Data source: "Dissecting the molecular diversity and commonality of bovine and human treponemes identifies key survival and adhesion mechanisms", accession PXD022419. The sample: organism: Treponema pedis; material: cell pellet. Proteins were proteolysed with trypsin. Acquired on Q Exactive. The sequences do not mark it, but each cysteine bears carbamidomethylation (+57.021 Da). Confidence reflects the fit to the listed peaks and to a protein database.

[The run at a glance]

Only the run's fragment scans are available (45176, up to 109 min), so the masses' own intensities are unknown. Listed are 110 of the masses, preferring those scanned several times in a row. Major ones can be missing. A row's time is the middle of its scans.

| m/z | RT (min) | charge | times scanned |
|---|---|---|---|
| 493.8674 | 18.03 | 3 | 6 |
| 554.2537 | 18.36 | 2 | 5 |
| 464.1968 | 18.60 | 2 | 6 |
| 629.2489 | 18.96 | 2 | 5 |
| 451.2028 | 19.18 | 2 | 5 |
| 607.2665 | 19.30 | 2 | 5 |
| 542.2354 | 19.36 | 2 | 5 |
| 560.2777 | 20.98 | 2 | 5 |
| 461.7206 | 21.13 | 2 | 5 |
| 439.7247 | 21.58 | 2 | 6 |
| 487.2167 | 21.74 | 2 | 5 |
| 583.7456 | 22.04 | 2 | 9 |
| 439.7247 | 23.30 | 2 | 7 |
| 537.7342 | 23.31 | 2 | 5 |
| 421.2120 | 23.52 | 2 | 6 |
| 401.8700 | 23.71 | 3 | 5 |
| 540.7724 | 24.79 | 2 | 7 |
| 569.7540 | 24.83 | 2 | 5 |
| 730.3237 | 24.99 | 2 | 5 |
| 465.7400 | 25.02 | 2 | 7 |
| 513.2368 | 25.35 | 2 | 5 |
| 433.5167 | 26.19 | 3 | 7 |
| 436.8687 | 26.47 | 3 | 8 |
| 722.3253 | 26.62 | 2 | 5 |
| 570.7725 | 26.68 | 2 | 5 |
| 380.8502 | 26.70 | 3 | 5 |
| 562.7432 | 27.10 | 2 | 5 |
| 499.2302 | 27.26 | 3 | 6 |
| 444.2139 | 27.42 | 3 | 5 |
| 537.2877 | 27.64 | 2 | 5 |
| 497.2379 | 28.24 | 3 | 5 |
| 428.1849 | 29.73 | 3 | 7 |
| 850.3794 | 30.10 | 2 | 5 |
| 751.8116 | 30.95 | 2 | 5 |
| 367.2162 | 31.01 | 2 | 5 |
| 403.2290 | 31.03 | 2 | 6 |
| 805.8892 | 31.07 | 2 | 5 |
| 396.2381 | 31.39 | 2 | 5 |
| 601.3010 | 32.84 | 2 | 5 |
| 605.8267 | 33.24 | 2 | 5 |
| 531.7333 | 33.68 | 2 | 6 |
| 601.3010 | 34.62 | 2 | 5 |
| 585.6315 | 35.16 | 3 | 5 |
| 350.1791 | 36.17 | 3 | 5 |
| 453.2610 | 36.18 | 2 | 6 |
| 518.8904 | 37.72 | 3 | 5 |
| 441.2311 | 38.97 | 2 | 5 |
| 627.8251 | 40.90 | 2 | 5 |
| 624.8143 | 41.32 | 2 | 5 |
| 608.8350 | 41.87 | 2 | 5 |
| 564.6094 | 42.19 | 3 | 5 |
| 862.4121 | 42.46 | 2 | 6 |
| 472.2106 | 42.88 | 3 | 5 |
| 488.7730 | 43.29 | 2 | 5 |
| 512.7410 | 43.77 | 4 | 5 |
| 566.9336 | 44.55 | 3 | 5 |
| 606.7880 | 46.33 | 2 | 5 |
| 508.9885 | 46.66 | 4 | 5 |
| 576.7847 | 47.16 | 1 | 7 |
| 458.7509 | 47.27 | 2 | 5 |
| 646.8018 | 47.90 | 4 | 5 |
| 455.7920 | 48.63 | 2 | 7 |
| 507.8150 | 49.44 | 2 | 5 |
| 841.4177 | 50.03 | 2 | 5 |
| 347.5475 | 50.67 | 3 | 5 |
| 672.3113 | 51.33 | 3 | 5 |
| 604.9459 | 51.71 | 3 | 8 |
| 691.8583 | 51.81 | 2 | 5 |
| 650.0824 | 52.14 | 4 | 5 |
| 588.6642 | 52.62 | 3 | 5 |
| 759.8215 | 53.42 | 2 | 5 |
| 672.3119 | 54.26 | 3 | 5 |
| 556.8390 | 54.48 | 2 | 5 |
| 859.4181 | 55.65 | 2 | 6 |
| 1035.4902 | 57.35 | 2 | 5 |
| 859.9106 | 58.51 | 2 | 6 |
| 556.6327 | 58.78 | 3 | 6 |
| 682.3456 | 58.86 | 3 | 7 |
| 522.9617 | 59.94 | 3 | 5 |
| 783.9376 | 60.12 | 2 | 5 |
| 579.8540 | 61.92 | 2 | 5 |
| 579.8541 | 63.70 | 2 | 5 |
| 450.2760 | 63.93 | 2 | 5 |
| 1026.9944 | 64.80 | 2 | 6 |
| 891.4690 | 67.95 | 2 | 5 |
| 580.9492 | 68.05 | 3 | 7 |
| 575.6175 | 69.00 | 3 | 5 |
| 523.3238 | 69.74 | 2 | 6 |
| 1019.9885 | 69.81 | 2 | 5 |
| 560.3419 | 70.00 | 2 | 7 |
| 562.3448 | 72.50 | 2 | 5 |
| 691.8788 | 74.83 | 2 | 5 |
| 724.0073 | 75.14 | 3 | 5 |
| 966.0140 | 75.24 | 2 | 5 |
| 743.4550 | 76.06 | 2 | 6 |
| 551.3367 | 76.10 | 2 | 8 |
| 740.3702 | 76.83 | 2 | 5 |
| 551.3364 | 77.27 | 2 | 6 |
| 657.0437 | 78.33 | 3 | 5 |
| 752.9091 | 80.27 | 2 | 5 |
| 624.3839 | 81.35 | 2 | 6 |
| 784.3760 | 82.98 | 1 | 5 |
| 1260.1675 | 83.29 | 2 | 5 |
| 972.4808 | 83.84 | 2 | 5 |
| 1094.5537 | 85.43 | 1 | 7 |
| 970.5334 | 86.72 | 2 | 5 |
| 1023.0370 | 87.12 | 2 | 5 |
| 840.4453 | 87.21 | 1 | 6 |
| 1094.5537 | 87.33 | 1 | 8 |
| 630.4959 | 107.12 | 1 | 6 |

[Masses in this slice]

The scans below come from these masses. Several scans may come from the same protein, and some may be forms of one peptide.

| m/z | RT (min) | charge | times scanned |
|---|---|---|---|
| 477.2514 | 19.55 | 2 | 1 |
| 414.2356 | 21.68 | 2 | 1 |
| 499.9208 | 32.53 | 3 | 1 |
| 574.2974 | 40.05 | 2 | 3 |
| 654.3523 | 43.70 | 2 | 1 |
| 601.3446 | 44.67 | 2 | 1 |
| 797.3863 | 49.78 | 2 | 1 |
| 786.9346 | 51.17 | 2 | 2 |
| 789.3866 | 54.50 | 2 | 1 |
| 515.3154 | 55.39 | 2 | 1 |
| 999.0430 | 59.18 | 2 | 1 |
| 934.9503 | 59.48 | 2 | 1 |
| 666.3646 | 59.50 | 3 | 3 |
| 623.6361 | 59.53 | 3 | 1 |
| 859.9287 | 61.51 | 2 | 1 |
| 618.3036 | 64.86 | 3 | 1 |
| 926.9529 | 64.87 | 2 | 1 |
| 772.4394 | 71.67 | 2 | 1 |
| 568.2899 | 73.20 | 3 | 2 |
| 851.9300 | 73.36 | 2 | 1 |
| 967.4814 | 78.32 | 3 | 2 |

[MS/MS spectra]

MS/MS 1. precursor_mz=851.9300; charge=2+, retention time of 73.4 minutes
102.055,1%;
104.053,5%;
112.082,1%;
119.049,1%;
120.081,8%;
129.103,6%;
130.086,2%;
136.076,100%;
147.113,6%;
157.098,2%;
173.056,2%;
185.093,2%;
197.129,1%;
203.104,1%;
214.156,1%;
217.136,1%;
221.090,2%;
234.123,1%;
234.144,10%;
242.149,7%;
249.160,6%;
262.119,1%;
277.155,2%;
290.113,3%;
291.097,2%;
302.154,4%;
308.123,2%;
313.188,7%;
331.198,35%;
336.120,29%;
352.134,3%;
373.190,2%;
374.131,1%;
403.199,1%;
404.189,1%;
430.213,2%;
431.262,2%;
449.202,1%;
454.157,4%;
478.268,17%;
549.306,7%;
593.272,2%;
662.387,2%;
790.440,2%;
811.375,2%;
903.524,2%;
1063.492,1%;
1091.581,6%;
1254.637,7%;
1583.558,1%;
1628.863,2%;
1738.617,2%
Assignments:
ion	m/z
immonium M	104.053
immonium F	120.081
y1-H2O	129.103
y1-NH3	130.086
immonium Y	136.076
y1	147.113
PS-CO internal	157.098
b2	173.056
PS internal	185.093
LQ-CO internal	214.156
YG internal	221.090
y2	234.144
LQ internal	242.149
YL-CO internal	249.160
YL internal	277.155
GML internal	302.154
a3	308.123
y3-H2O	313.188
y3	331.198
b3	336.120
YGM internal	352.134
MLQ internal	373.190
AFPS internal	403.199
GMLQ internal	430.213
b4	449.202
y4	478.268
y5	549.306
y6	662.387
y7	790.440
y8	903.524
y10	1091.581
y11	1254.637
Call: GDYLYGMLQIAFPSK
Confidence in the match: 0.99
Runners-up: nothing close

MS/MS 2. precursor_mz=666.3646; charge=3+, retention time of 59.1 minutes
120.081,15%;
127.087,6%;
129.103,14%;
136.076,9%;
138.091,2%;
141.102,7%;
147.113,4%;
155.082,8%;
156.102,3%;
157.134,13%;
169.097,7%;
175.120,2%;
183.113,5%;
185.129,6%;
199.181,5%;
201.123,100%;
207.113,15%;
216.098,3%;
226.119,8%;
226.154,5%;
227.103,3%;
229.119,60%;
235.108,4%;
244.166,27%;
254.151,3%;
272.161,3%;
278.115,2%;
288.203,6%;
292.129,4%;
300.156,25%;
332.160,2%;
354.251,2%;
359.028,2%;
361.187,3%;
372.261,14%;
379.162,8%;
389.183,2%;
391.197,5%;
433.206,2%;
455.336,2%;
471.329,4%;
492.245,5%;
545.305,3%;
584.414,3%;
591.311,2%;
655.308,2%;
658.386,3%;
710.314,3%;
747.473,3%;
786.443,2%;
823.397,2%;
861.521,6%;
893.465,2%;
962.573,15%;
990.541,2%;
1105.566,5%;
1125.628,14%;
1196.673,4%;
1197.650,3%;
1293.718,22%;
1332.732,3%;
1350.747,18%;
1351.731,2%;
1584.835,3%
Assignments:
ion	m/z
immonium F	120.081
GP-CO internal	127.087
y1-H2O	129.103
immonium Y	136.076
PA-CO internal	141.102
y1	147.113
GP internal	155.082
LA-CO internal	157.134
PA internal	169.097
LA internal	185.129
a2	201.123
SF-CO internal	207.113
TN internal	216.098
GPA internal	226.119
y2-H2O	226.154
b2	229.119
SF internal	235.108
y2	244.166
a3	272.161
NY internal	278.115
SFG internal	292.129
b3	300.156
PAY internal	332.160
y3-H2O	354.251
y3	372.261
YTN internal	379.162
SFGP internal	389.183
NYL internal	391.197
PAYT internal	433.206
y4	471.329
TNYL internal	492.245
y5	584.414
PAYTNY internal	710.314
y6	747.473
y7	861.521
y8	962.573
y9	1125.628
y10	1196.673
y11	1293.718
y12-H2O	1332.732
y12	1350.747
y14	1584.835
Call: DLAISFGPAYTNYLVKPK
Confidence in the match: 0.99
Runners-up: nothing close

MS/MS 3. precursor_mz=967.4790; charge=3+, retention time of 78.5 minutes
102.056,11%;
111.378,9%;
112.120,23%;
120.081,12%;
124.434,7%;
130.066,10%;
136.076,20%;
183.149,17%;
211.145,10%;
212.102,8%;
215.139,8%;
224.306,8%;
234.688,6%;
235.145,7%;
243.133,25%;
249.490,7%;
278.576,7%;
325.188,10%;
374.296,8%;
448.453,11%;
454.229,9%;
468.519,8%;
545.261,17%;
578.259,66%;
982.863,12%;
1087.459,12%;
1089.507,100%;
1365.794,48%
Assignments: nothing assigned
Call: no peptide assigned

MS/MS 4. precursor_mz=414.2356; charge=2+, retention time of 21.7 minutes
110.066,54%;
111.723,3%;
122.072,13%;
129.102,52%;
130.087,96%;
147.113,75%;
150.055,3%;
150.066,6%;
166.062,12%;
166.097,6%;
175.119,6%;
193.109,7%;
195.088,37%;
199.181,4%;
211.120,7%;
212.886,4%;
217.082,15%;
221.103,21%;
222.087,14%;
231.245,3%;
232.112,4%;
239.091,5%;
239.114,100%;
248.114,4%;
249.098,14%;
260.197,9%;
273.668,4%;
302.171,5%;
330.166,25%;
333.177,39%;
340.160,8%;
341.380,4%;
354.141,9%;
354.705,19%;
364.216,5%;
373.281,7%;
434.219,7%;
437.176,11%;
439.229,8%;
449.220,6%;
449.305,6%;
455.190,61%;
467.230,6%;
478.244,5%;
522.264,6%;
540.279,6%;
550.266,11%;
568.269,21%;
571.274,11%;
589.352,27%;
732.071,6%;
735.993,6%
Assignments:
ion	m/z
y1-H2O	129.102
y1-NH3	130.087
y1	147.113
a2	211.120
TD internal	217.082
b2-H2O	221.103
b2	239.114
y2	260.197
TDL internal	330.166
b3	340.160
HTD internal	354.141
y6-H2O(2+)	354.705
y3	373.281
b4-H2O	437.176
b4	455.190
a5	540.279
b5-H2O	550.266
b5	568.269
y5	589.352
Call: THTDLIK
Confidence in the match: 0.99
Runners-up: nothing close

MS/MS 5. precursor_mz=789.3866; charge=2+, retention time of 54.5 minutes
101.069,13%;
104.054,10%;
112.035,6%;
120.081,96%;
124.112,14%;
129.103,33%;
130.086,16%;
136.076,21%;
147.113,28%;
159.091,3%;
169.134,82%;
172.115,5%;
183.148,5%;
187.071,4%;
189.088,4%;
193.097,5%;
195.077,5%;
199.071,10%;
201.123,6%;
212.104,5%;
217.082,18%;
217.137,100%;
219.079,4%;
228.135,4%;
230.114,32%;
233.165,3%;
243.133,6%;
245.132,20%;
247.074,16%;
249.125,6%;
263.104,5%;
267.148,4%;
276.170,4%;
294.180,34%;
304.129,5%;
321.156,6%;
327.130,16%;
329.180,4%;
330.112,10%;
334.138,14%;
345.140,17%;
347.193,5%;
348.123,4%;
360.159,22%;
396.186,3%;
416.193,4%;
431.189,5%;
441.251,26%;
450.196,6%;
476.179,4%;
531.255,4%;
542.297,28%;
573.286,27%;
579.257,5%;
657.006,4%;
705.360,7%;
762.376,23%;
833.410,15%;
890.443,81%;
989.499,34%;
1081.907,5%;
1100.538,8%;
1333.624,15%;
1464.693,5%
Assignments:
ion	m/z
immonium Q	101.069
immonium M	104.054
immonium F	120.081
y1-H2O	129.103
y1-NH3	130.086
immonium Y	136.076
y1	147.113
DT-CO internal	189.088
DT-H2O internal	199.071
TQ-H2O internal	212.104
DT internal	217.082
a2	217.137
MD-CO internal	219.079
QV internal	228.135
TQ internal	230.114
b2	245.132
MD internal	247.074
TF internal	249.125
y2-H2O	276.170
y2	294.180
DTQ-H2O internal	327.130
TQV internal	329.180
MDT-H2O internal	330.112
DTQ internal	345.140
MDT internal	348.123
b3	360.159
y3	441.251
MDTQ internal	476.179
y4	542.297
y5	705.360
y6	762.376
y7	833.410
y8	890.443
y9	989.499
y10-NH3	1100.538
y12	1333.624
y13	1464.693
Call: IMDTQVGAGYTFFK
Confidence in the match: 0.99
Runners-up: nothing close

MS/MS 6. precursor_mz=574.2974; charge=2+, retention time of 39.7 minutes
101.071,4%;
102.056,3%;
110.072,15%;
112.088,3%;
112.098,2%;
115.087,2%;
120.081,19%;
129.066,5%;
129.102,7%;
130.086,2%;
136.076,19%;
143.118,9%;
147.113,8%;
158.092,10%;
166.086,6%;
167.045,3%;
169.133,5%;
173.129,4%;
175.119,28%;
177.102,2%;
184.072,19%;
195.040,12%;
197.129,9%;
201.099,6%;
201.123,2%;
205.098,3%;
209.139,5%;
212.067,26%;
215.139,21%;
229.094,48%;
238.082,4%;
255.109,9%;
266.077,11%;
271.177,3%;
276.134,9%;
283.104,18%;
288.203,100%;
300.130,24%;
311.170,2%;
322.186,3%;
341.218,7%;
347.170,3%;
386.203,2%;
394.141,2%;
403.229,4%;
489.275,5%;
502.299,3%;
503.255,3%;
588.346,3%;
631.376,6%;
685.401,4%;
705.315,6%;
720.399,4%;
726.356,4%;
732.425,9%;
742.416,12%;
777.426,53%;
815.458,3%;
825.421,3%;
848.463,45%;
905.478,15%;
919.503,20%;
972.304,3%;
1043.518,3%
Assignments:
ion	m/z
AG-CO internal	101.071
immonium R-NH3	112.088
immonium F	120.081
AG internal	129.066
y1-NH3	158.092
y1	175.119
GF-CO internal	177.102
a2	201.099
GF internal	205.098
b2-NH3	212.067
b2	229.094
y2-NH3	271.177
AGF internal	276.134
b3-NH3	283.104
y2	288.203
b3	300.130
AAGF internal	347.170
y3-NH3	386.203
y3	403.229
y4	502.299
y6	720.399
y7	777.426
y8	848.463
y9	919.503
Call: NNAAGFAVDIR
Confidence in the match: 0.99
Runners-up: nothing close

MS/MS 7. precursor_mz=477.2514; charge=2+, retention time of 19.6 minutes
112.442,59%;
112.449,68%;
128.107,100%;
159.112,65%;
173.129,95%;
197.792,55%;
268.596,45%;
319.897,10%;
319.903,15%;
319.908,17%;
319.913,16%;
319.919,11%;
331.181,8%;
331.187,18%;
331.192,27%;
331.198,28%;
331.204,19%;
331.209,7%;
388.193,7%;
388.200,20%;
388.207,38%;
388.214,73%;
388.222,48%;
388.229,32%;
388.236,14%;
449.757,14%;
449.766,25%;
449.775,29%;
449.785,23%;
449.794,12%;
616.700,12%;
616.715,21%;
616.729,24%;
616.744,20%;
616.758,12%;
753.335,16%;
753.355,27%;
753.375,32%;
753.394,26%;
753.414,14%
Assignments:
ion	m/z
a2	173.129
y3	331.198
y4	388.222
y7	753.375
Call: VTTTYGPSK
Confidence in the match: 0.90
Runners-up: nothing close

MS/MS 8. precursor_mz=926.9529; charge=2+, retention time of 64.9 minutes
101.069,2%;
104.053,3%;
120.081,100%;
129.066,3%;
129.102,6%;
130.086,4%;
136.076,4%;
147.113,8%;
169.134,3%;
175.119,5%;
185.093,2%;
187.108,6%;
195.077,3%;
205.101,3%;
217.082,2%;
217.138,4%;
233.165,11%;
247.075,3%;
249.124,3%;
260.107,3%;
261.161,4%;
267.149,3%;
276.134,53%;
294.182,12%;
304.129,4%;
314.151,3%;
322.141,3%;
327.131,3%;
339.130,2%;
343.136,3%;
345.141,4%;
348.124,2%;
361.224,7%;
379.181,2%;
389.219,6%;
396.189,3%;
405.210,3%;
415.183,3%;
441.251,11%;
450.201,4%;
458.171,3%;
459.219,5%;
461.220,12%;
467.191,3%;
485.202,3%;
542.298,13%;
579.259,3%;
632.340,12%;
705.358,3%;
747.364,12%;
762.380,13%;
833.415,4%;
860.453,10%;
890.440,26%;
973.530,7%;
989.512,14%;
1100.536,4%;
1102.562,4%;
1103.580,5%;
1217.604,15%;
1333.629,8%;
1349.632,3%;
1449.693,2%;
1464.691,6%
Relative to scan 5, this peptide measures about 275.13 Da heavier. Recurring here: scan 5's y4, y5, y6, y7, y8, y9, y12 and y13.
Assignments:
ion	m/z
a2	101.069
immonium M	104.053
immonium F	120.081
b2	129.066
y1-H2O	129.102
y1-NH3	130.086
immonium Y	136.076
y1	147.113
DT internal	217.082
FI-CO internal	233.165
MD internal	247.075
TF internal	249.124
FI internal	261.161
b3	276.134
y2	294.182
GYT-H2O internal	304.129
GYT internal	322.141
DTQ-H2O internal	327.131
DTQ internal	345.141
MDT internal	348.124
a4	361.224
b4	389.219
TFF internal	396.189
y3	441.251
y4	542.298
y5	705.358
y6	762.380
y7	833.415
y8	890.440
y9	989.512
y10-NH3	1100.536
y12	1333.629
y13	1464.691
Call: GAFIMDTQVGAGYTFFK
Confidence in the match: 0.99
Runners-up: nothing close
Probable second peptide in the scan: ETGNTMDELIDNLTER (2+, m/z 925.93): y1 175.119, y3 405.210, y5 632.340, y6 747.364, y7 860.453, y8 973.530, y10 1217.604, y12 1449.693

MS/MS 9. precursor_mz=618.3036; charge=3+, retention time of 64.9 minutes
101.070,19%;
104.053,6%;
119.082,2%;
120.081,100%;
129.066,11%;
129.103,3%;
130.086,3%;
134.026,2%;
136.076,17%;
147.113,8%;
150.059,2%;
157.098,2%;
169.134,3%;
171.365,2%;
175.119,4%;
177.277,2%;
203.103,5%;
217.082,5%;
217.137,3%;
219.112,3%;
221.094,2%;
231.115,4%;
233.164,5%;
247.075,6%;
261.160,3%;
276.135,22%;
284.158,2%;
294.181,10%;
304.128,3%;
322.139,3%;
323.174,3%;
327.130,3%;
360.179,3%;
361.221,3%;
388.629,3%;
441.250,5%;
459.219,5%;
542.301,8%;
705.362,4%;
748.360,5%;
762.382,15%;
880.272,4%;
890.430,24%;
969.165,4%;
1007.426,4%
The same neutral mass as scan 8, at another charge and at about the same time. The peaks in common include that scan's b3, y1, y2, y3, y4, y5, y6 and y8.
Assignments:
ion	m/z
a2	101.070
immonium M	104.053
immonium F	120.081
b2	129.066
y1-H2O	129.103
y1-NH3	130.086
immonium Y	136.076
y1	147.113
VG internal	157.098
DT internal	217.082
AF internal	219.112
GY internal	221.094
FI-CO internal	233.164
MD internal	247.075
FI internal	261.160
b3	276.135
y2	294.181
GYT-H2O internal	304.128
GYT internal	322.139
y3	441.250
y4	542.301
y5	705.362
y6	762.382
y8	890.430
Call: GAFIMDTQVGAGYTFFK
Confidence in the match: 0.99
Runners-up: nothing close

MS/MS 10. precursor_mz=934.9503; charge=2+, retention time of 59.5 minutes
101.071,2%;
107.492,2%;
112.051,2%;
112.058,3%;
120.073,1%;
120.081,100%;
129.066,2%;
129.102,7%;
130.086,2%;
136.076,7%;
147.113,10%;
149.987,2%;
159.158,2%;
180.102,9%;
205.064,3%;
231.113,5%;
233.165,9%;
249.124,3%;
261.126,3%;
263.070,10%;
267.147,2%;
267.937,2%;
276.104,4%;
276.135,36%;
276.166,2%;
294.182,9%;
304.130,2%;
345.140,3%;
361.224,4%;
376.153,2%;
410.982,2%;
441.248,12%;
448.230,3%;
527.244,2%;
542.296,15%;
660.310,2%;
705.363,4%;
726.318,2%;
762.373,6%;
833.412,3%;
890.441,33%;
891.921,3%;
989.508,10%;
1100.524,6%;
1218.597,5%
Relative to scan 8, this peptide measures about 15.99 Da heavier. Shared peaks include scan 8's y2, y3, y4, y5, y6, y7, y8 and y9.
Assignments:
ion	m/z
a2	101.071
immonium F	120.081
b2	129.066
y1-H2O	129.102
y1-NH3	130.086
immonium Y	136.076
y1	147.113
TF-H2O internal	231.113
TF internal	249.124
IM[Oxidation] internal	261.126
M[Oxidation]D internal	263.070
b3	276.135
y2	294.182
DTQ internal	345.140
IM[Oxidation]D internal	376.153
y3	441.248
y4	542.296
y5	705.363
y6	762.373
y7	833.412
y8	890.441
y9	989.508
y10-NH3	1100.524
y11	1218.597
Call: GAFIM[Oxidation]DTQVGAGYTFFK
Confidence in the match: 0.99
Runners-up: nothing close

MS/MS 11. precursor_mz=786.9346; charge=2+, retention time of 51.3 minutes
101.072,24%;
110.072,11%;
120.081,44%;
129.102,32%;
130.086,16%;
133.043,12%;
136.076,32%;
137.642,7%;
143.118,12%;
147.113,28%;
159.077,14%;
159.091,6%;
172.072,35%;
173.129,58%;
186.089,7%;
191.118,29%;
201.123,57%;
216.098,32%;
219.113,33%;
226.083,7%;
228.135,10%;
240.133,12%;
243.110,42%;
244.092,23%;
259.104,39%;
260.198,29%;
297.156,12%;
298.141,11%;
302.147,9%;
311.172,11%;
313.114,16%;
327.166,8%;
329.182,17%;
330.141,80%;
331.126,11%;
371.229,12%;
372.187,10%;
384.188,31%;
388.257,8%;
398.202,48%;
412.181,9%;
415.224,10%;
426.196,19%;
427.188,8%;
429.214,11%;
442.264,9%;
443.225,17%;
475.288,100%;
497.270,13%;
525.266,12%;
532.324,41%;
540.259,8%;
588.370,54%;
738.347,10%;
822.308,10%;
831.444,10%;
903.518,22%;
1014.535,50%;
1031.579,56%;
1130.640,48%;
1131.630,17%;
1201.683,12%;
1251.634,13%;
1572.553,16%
Assignments:
ion	m/z
immonium Q	101.072
y1-H2O	129.102
y1-NH3	130.086
y1	147.113
GN internal	172.072
a2	173.129
NA internal	186.089
b2	201.123
SQ internal	216.098
VQ internal	228.135
b3-H2O	240.133
GNA internal	243.110
QD internal	244.092
SGN internal	259.104
y2	260.198
ISQ-H2O internal	311.172
QDS-H2O internal	313.114
ISQ internal	329.182
SGNA internal	330.141
QDS internal	331.126
y3-NH3	371.229
b4	372.187
y3	388.257
b5-NH3	426.196
IISQ internal	442.264
b5	443.225
y4	475.288
b6-NH3	525.266
y5	588.370
y8	903.518
y9-NH3	1014.535
y9	1031.579
y10	1130.640
y11	1201.683
Call: LSGNAVQDSIISQLK
Confidence in the match: 0.99
Runners-up: nothing close

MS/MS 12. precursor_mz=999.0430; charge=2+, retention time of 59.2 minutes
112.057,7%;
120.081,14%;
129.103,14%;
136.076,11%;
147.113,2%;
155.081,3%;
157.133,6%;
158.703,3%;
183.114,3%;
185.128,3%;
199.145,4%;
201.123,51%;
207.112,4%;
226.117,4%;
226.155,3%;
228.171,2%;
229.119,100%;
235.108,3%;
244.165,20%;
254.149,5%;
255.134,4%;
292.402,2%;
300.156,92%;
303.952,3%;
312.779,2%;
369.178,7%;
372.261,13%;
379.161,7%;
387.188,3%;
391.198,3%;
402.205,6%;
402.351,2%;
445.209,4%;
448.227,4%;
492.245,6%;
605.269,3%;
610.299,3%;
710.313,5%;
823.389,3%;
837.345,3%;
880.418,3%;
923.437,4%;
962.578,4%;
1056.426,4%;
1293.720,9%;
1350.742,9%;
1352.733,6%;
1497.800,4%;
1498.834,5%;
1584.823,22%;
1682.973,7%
The same neutral mass as scan 2, at another charge and at about the same time. Shared peaks include scan 2's b2, b3, y1, y2, y3, y11 and y12.
Assignments:
ion	m/z
immonium F	120.081
y1-H2O	129.103
immonium Y	136.076
y1	147.113
GP internal	155.081
LA-CO internal	157.133
LA internal	185.128
a2	201.123
SF-CO internal	207.112
GPA internal	226.117
y2-H2O	226.155
VK internal	228.171
b2	229.119
SF internal	235.108
y2	244.165
b3	300.156
y3	372.261
YTN internal	379.161
NYL internal	391.198
TNYL internal	492.245
PAYTNY internal	710.313
y11	1293.720
y12	1350.742
y13	1497.800
Call: DLAISFGPAYTNYLVKPK
Confidence in the match: 0.99
Runners-up: nothing close

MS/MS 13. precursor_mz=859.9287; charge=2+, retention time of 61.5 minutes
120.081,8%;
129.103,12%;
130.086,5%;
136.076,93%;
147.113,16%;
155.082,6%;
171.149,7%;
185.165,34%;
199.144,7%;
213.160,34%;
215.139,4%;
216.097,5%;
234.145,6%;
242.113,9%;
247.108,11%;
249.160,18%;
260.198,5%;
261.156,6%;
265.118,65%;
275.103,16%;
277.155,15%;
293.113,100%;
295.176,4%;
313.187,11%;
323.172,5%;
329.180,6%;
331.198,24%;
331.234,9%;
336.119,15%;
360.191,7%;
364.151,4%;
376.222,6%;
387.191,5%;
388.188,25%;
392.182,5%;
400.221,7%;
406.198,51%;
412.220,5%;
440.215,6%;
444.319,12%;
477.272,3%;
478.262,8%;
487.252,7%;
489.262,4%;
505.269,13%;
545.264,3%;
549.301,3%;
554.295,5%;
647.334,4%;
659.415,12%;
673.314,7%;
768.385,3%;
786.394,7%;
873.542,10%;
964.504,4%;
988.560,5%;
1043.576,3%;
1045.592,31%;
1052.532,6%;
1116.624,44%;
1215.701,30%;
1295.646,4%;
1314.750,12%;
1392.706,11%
Compared with scan 1, the neutral mass is about 16.00 Da heavier. The peaks in common include that scan's b3, y1, y2, y3, y4 and y5.
Assignments:
ion	m/z
immonium F	120.081
y1-H2O	129.103
y1-NH3	130.086
immonium Y	136.076
y1	147.113
y2	234.145
y3-H2O	313.187
y3	331.198
b3	336.119
DYL internal	392.182
YLY internal	440.215
y4	478.262
y5	549.301
y10(2+)	554.295
Call: GDYLYGM[Oxidation]LQIAFPSK
Confidence in the match: 0.99
Runners-up: nothing close
Probable second peptide in the scan: EYIVVAGDTLSQIALK (2+, m/z 860.48): y2 260.198, b2 293.113, y3 331.234, b3 406.198, y4 444.319, b4 505.269, y8 873.542, y10 1045.592, y11 1116.624, y12 1215.701

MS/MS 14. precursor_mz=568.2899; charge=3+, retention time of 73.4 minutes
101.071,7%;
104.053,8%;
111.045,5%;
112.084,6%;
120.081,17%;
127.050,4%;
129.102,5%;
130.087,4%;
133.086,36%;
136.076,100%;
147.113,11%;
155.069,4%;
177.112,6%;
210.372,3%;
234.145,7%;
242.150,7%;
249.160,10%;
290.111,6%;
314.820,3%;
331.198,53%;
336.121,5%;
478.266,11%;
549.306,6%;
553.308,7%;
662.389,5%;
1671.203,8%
Same neutral mass as scan 1, at another charge and at about the same time. Shared peaks include scan 1's b3, y1, y2, y3, y4, y5 and y6.
Assignments:
ion	m/z
immonium Q	101.071
immonium M	104.053
immonium F	120.081
y1-H2O	129.102
y1-NH3	130.087
immonium Y	136.076
y1	147.113
y2	234.145
LQ internal	242.150
y3	331.198
b3	336.121
y4	478.266
y5	549.306
y6	662.389
Call: GDYLYGMLQIAFPSK
Confidence in the match: 0.99
Runners-up: nothing close

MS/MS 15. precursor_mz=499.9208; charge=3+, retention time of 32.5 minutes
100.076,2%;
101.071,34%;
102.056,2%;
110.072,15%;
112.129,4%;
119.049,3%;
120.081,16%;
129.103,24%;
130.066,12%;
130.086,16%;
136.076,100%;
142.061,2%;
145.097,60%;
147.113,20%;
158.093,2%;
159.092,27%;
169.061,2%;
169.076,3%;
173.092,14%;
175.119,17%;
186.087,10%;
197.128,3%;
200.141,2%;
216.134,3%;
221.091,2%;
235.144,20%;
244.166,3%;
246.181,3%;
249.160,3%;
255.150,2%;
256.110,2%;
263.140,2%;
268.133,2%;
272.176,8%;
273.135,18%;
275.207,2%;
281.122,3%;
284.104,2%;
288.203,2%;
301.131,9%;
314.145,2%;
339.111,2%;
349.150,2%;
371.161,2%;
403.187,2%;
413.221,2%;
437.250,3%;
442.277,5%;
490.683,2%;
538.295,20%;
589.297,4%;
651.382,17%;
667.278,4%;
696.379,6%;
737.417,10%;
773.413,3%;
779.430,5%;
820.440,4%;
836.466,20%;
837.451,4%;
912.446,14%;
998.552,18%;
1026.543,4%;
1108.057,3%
Assignments:
ion	m/z
immonium Q	101.071
immonium E	102.056
immonium H	110.072
y1-H2O	129.103
y1-NH3	130.086
a2	145.097
y1	147.113
immonium W	159.092
b2	173.092
y4(2+)	216.134
y2	246.181
QNA internal	314.145
y7(2+)	413.221
y6	696.379
y8	912.446
Call: TANWLSEHQNAVK
Confidence in the match: 0.99
Runners-up: nothing close
Probable second peptide in the scan: YGQLTYVR (2+, m/z 500.27): y1 175.119, b2 221.091, b3 349.150, y3 437.250, y4 538.295, y5 651.382, y7 836.466

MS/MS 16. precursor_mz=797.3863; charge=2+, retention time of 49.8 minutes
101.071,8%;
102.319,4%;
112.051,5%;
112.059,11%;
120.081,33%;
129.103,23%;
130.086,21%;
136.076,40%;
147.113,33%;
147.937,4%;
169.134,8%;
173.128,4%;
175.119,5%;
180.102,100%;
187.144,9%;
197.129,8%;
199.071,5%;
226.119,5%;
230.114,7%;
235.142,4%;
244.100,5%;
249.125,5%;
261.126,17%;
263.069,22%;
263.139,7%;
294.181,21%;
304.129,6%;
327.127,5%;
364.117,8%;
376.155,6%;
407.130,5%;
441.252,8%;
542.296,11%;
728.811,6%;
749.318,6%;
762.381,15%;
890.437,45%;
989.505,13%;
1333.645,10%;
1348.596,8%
Against scan 5, this peptide measures about 16.00 Da heavier. The peaks in common include scan 5's y1, y2, y3, y4, y6, y8, y9 and y12. Shifted by that mass: that scan's b2 to 261.126, b3 to 376.155.
Assignments:
ion	m/z
immonium Q	101.071
immonium F	120.081
y1-H2O	129.103
y1-NH3	130.086
immonium Y	136.076
y1	147.113
b2-CH4SO	197.129
TQ internal	230.114
TF internal	249.125
b2	261.126
M[Oxidation]D internal	263.069
y2	294.181
M[Oxidation]DT internal	364.117
b3	376.155
y3	441.252
y4	542.296
y6	762.381
y8	890.437
y9	989.505
y12	1333.645
Call: IM[Oxidation]DTQVGAGYTFFK
Confidence in the match: 0.99
Runners-up: nothing close

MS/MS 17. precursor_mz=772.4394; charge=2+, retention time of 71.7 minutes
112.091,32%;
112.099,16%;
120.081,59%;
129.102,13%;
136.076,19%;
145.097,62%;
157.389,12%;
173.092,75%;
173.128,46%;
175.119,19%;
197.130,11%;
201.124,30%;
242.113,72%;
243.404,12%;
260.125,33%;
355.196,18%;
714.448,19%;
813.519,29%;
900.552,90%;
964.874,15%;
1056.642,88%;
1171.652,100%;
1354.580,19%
Assignments:
ion	m/z
a2	145.097
b2	173.092
SI-CO internal	173.128
y1	175.119
SI internal	201.124
b3-H2O	242.113
b3	260.125
b4-H2O	355.196
y6	714.448
y7	813.519
y8	900.552
y10	1056.642
Call: TASIDGVSVLAEILR
Confidence in the match: 0.99
Runners-up: nothing close

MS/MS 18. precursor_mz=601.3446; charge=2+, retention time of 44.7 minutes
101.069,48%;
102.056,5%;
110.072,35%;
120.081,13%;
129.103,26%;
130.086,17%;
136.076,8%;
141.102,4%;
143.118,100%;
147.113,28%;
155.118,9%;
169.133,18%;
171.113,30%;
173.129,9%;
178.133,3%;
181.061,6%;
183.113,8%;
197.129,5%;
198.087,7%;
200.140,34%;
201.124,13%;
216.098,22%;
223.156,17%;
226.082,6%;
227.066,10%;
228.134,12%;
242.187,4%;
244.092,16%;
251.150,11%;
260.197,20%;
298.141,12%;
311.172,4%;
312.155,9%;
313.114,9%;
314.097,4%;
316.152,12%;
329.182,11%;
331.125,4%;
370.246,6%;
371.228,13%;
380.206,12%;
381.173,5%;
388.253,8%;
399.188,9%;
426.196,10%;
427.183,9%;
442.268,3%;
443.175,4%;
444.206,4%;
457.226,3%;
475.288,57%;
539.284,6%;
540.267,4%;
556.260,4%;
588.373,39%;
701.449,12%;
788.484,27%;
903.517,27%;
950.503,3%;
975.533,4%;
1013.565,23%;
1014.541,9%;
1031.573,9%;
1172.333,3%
Compared with scan 11, the neutral mass is about 371.18 Da lighter. The peaks in common include scan 11's y1, y2, y3, y4, y5, y8 and y9.
Assignments:
ion	m/z
y1-H2O	129.103
y1-NH3	130.086
a2	143.118
y1	147.113
b2	171.113
SI-CO internal	173.129
SI-H2O internal	183.113
SQ-H2O internal	198.087
VQ-CO internal	200.140
SI internal	201.124
SQ internal	216.098
VQ internal	228.134
y2-H2O	242.187
QD internal	244.092
y2	260.197
DSI-H2O internal	298.141
ISQ-H2O internal	311.172
QDS-H2O internal	313.114
DSI internal	316.152
ISQ internal	329.182
QDS internal	331.125
y3-H2O	370.246
y3-NH3	371.228
y3	388.253
IISQ internal	442.268
QDSI internal	444.206
y4	475.288
y5	588.373
y6	701.449
y7	788.484
y8	903.517
y9-H2O	1013.565
y9-NH3	1014.541
y9	1031.573
Call: AVQDSIISQLK
Confidence in the match: 0.99
Runners-up: nothing close

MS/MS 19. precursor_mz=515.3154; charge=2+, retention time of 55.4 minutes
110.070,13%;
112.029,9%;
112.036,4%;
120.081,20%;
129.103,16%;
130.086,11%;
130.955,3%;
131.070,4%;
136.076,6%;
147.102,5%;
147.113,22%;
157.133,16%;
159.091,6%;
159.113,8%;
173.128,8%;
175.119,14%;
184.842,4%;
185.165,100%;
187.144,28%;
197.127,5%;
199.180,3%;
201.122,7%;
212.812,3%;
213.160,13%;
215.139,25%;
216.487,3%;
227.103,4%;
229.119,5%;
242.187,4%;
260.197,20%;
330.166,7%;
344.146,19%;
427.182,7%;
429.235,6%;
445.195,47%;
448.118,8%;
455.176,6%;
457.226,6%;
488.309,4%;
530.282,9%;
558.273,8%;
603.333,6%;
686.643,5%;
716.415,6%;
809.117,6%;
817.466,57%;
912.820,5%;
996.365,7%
Assignments:
ion	m/z
y1-H2O	129.103
y1-NH3	130.086
y1	147.113
a2	185.165
b2	213.160
y2-H2O	242.187
y2	260.197
TLD internal	330.166
LDD internal	344.146
VTLD internal	429.235
TLDD internal	445.195
LDDI internal	457.226
y4	488.309
y5	603.333
y6	716.415
y7	817.466
Call: LVTLDDIIK
Confidence in the match: 0.95
Runners-up: nothing close

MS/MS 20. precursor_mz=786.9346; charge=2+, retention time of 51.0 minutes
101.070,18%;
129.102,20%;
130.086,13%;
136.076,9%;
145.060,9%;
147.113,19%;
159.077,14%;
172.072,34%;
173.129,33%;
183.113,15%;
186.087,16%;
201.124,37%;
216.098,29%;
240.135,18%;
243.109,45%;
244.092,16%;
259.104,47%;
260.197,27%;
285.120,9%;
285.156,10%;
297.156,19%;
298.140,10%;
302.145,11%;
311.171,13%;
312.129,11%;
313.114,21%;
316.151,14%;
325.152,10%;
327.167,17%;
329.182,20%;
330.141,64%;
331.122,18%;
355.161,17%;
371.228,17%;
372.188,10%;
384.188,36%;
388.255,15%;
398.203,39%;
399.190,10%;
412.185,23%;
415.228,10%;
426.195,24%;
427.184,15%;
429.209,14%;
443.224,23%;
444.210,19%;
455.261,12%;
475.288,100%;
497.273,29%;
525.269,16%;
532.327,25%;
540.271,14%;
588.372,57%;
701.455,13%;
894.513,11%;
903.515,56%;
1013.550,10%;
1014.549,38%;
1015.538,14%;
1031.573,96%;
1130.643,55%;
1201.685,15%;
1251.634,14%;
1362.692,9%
Same precursor as scan 11 and at about the same time. Recurring here: scan 11's y2, y3, y4, y5, y8, y9, y10 and y11.
Assignments:
ion	m/z
immonium Q	101.070
y1-H2O	129.102
y1-NH3	130.086
SG internal	145.060
y1	147.113
GN internal	172.072
a2	173.129
b2-H2O	183.113
NA internal	186.087
b2	201.124
SQ internal	216.098
b3-H2O	240.135
GNA internal	243.109
QD internal	244.092
SGN internal	259.104
y2	260.197
NAV internal	285.156
DSI-H2O internal	298.140
ISQ-H2O internal	311.171
QDS-H2O internal	313.114
DSI internal	316.151
ISQ internal	329.182
SGNA internal	330.141
QDS internal	331.122
b4-NH3	355.161
y3-NH3	371.228
b4	372.188
y3	388.255
a5	415.228
b5-NH3	426.195
b5	443.224
QDSI internal	444.210
y4	475.288
b6-NH3	525.269
y5	588.372
y6	701.455
y8	903.515
y9-NH3	1014.549
y9	1031.573
y10	1130.643
y11	1201.685
Call: LSGNAVQDSIISQLK
Confidence in the match: 0.99
Runners-up: nothing close

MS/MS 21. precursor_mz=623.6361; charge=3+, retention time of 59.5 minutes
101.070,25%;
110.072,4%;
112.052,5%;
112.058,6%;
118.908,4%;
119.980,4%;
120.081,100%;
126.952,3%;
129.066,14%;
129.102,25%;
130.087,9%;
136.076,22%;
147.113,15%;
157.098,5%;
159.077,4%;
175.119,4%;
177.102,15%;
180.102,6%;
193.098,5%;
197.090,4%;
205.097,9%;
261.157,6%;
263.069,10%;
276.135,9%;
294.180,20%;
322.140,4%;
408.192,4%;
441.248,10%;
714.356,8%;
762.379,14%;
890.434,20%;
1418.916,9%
Same neutral mass as scan 10, at another charge and at about the same time. The peaks in common include scan 10's b2, b3, y1, y2, y3, y6 and y8.
Assignments:
ion	m/z
a2	101.070
immonium F	120.081
b2	129.066
y1-H2O	129.102
y1-NH3	130.087
immonium Y	136.076
y1	147.113
VG internal	157.098
FI internal	261.157
M[Oxidation]D internal	263.069
b3	276.135
y2	294.180
GYT internal	322.140
FIM[Oxidation] internal	408.192
y3	441.248
y6	762.379
y8	890.434
Call: GAFIM[Oxidation]DTQVGAGYTFFK
Confidence in the match: 0.90
Runners-up: nothing close

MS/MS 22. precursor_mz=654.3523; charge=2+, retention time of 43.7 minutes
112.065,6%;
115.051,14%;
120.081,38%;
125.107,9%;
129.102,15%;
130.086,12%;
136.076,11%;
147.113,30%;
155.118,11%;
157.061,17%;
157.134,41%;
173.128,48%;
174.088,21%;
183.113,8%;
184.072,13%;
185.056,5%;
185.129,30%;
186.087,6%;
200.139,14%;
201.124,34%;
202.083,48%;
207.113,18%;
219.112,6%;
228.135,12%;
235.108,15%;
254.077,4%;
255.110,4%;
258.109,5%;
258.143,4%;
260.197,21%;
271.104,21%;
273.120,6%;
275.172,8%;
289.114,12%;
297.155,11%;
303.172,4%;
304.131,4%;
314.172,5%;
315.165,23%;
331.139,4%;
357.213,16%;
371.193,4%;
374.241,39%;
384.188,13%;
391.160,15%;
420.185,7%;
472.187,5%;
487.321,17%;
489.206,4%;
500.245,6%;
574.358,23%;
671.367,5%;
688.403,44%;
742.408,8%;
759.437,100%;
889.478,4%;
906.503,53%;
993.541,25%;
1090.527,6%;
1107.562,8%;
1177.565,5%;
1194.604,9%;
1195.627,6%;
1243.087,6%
Assignments:
ion	m/z
immonium F	120.081
y1-H2O	129.102
y1-NH3	130.086
y1	147.113
a2	173.128
SN-CO internal	174.088
b2-H2O	183.113
SN-H2O internal	184.072
AN internal	186.087
LN-CO internal	200.139
b2	201.124
SN internal	202.083
SF-CO internal	207.113
FA internal	219.112
LN internal	228.135
SF internal	235.108
ANS-H2O internal	255.110
y2	260.197
SNS-H2O internal	271.104
ANS internal	273.120
SNS internal	289.114
b3-H2O	297.155
b3	315.165
y3-NH3	357.213
y3	374.241
b4-H2O	384.188
NSFA internal	420.185
y4	487.321
y5	574.358
y6-NH3	671.367
y6	688.403
y7-NH3	742.408
y7	759.437
y8-NH3	889.478
y8	906.503
y9	993.541
y10	1107.562
y11-NH3	1177.565
y11	1194.604
Call: LSNSFANSLNLK
Confidence in the match: 0.99
Runners-up: nothing close

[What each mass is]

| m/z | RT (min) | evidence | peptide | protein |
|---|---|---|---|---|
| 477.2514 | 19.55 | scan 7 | VTTTYGPSK | Uncharacterized protein (S5ZMA8) |
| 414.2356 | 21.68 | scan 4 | THTDLIK | Outer membrane protein beta-barrel domain-containing protein (S6A5C7) |
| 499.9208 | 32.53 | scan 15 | TANWLSEHQNAVK | Uncharacterized protein (S5ZMA8) |
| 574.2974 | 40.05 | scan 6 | NNAAGFAVDIR | Outer membrane protein beta-barrel domain-containing protein (S6A5C7) |
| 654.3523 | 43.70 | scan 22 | LSNSFANSLNLK | Outer membrane protein beta-barrel domain-containing protein (S6A5C7) |
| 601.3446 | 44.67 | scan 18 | AVQDSIISQLK | Outer membrane protein beta-barrel domain-containing protein (S6A5C7) |
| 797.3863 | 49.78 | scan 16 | IM[Oxidation]DTQVGAGYTFFK | Outer membrane protein beta-barrel domain-containing protein (S6A5C7) |
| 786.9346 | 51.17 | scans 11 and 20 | LSGNAVQDSIISQLK | Outer membrane protein beta-barrel domain-containing protein (S6A5C7) |
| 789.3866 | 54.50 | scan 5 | IMDTQVGAGYTFFK | Outer membrane protein beta-barrel domain-containing protein (S6A5C7) |
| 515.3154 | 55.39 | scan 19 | LVTLDDIIK | Flagellar motor switch protein FliG (S6A9B1) |
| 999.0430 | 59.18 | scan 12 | DLAISFGPAYTNYLVKPK | Outer membrane protein beta-barrel domain-containing protein (S6A5C7) |
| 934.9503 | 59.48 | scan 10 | GAFIM[Oxidation]DTQVGAGYTFFK | Outer membrane protein beta-barrel domain-containing protein (S6A5C7) |
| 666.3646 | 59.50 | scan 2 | DLAISFGPAYTNYLVKPK | Outer membrane protein beta-barrel domain-containing protein (S6A5C7) |
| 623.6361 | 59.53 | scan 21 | GAFIM[Oxidation]DTQVGAGYTFFK | Outer membrane protein beta-barrel domain-containing protein (S6A5C7) |
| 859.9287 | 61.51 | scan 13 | GDYLYGM[Oxidation]LQIAFPSK | Outer membrane protein beta-barrel domain-containing protein (S6A5C7) |
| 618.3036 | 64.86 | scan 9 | GAFIMDTQVGAGYTFFK | Outer membrane protein beta-barrel domain-containing protein (S6A5C7) |
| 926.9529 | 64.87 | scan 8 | GAFIMDTQVGAGYTFFK | Outer membrane protein beta-barrel domain-containing protein (S6A5C7) |
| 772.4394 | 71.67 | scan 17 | TASIDGVSVLAEILR | Flagellar motor switch protein FliG (S6A9B1) |
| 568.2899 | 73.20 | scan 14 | GDYLYGMLQIAFPSK | Outer membrane protein beta-barrel domain-containing protein (S6A5C7) |
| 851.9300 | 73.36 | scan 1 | GDYLYGMLQIAFPSK | Outer membrane protein beta-barrel domain-containing protein (S6A5C7) |
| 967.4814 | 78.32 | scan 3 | unknown | - |

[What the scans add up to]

- Scans 1, 2, 4, 5, 6, 8, 9, 10, 11, 12, 13, 14, 16, 18, 20, 21 and 22: 9 peptides of Outer membrane protein beta-barrel domain-containing protein (TPE_2784, S6A5C7, Treponema pedis). These scans cover residues 12-29, 35-49, 56-88, 97-113 and 208-219 of its 226 residues.
- Scans 7 and 15: 2 peptides of Uncharacterized protein (TPE_1237, S5ZMA8, Treponema pedis). These scans cover residues 40-52 and 115-123 of its 151 residues.
- Scans 17 and 19: 2 peptides of Flagellar motor switch protein FliG (TPE_2792, S6A9B1, Treponema pedis). These scans cover residues 210-224 and 253-261 of its 351 residues.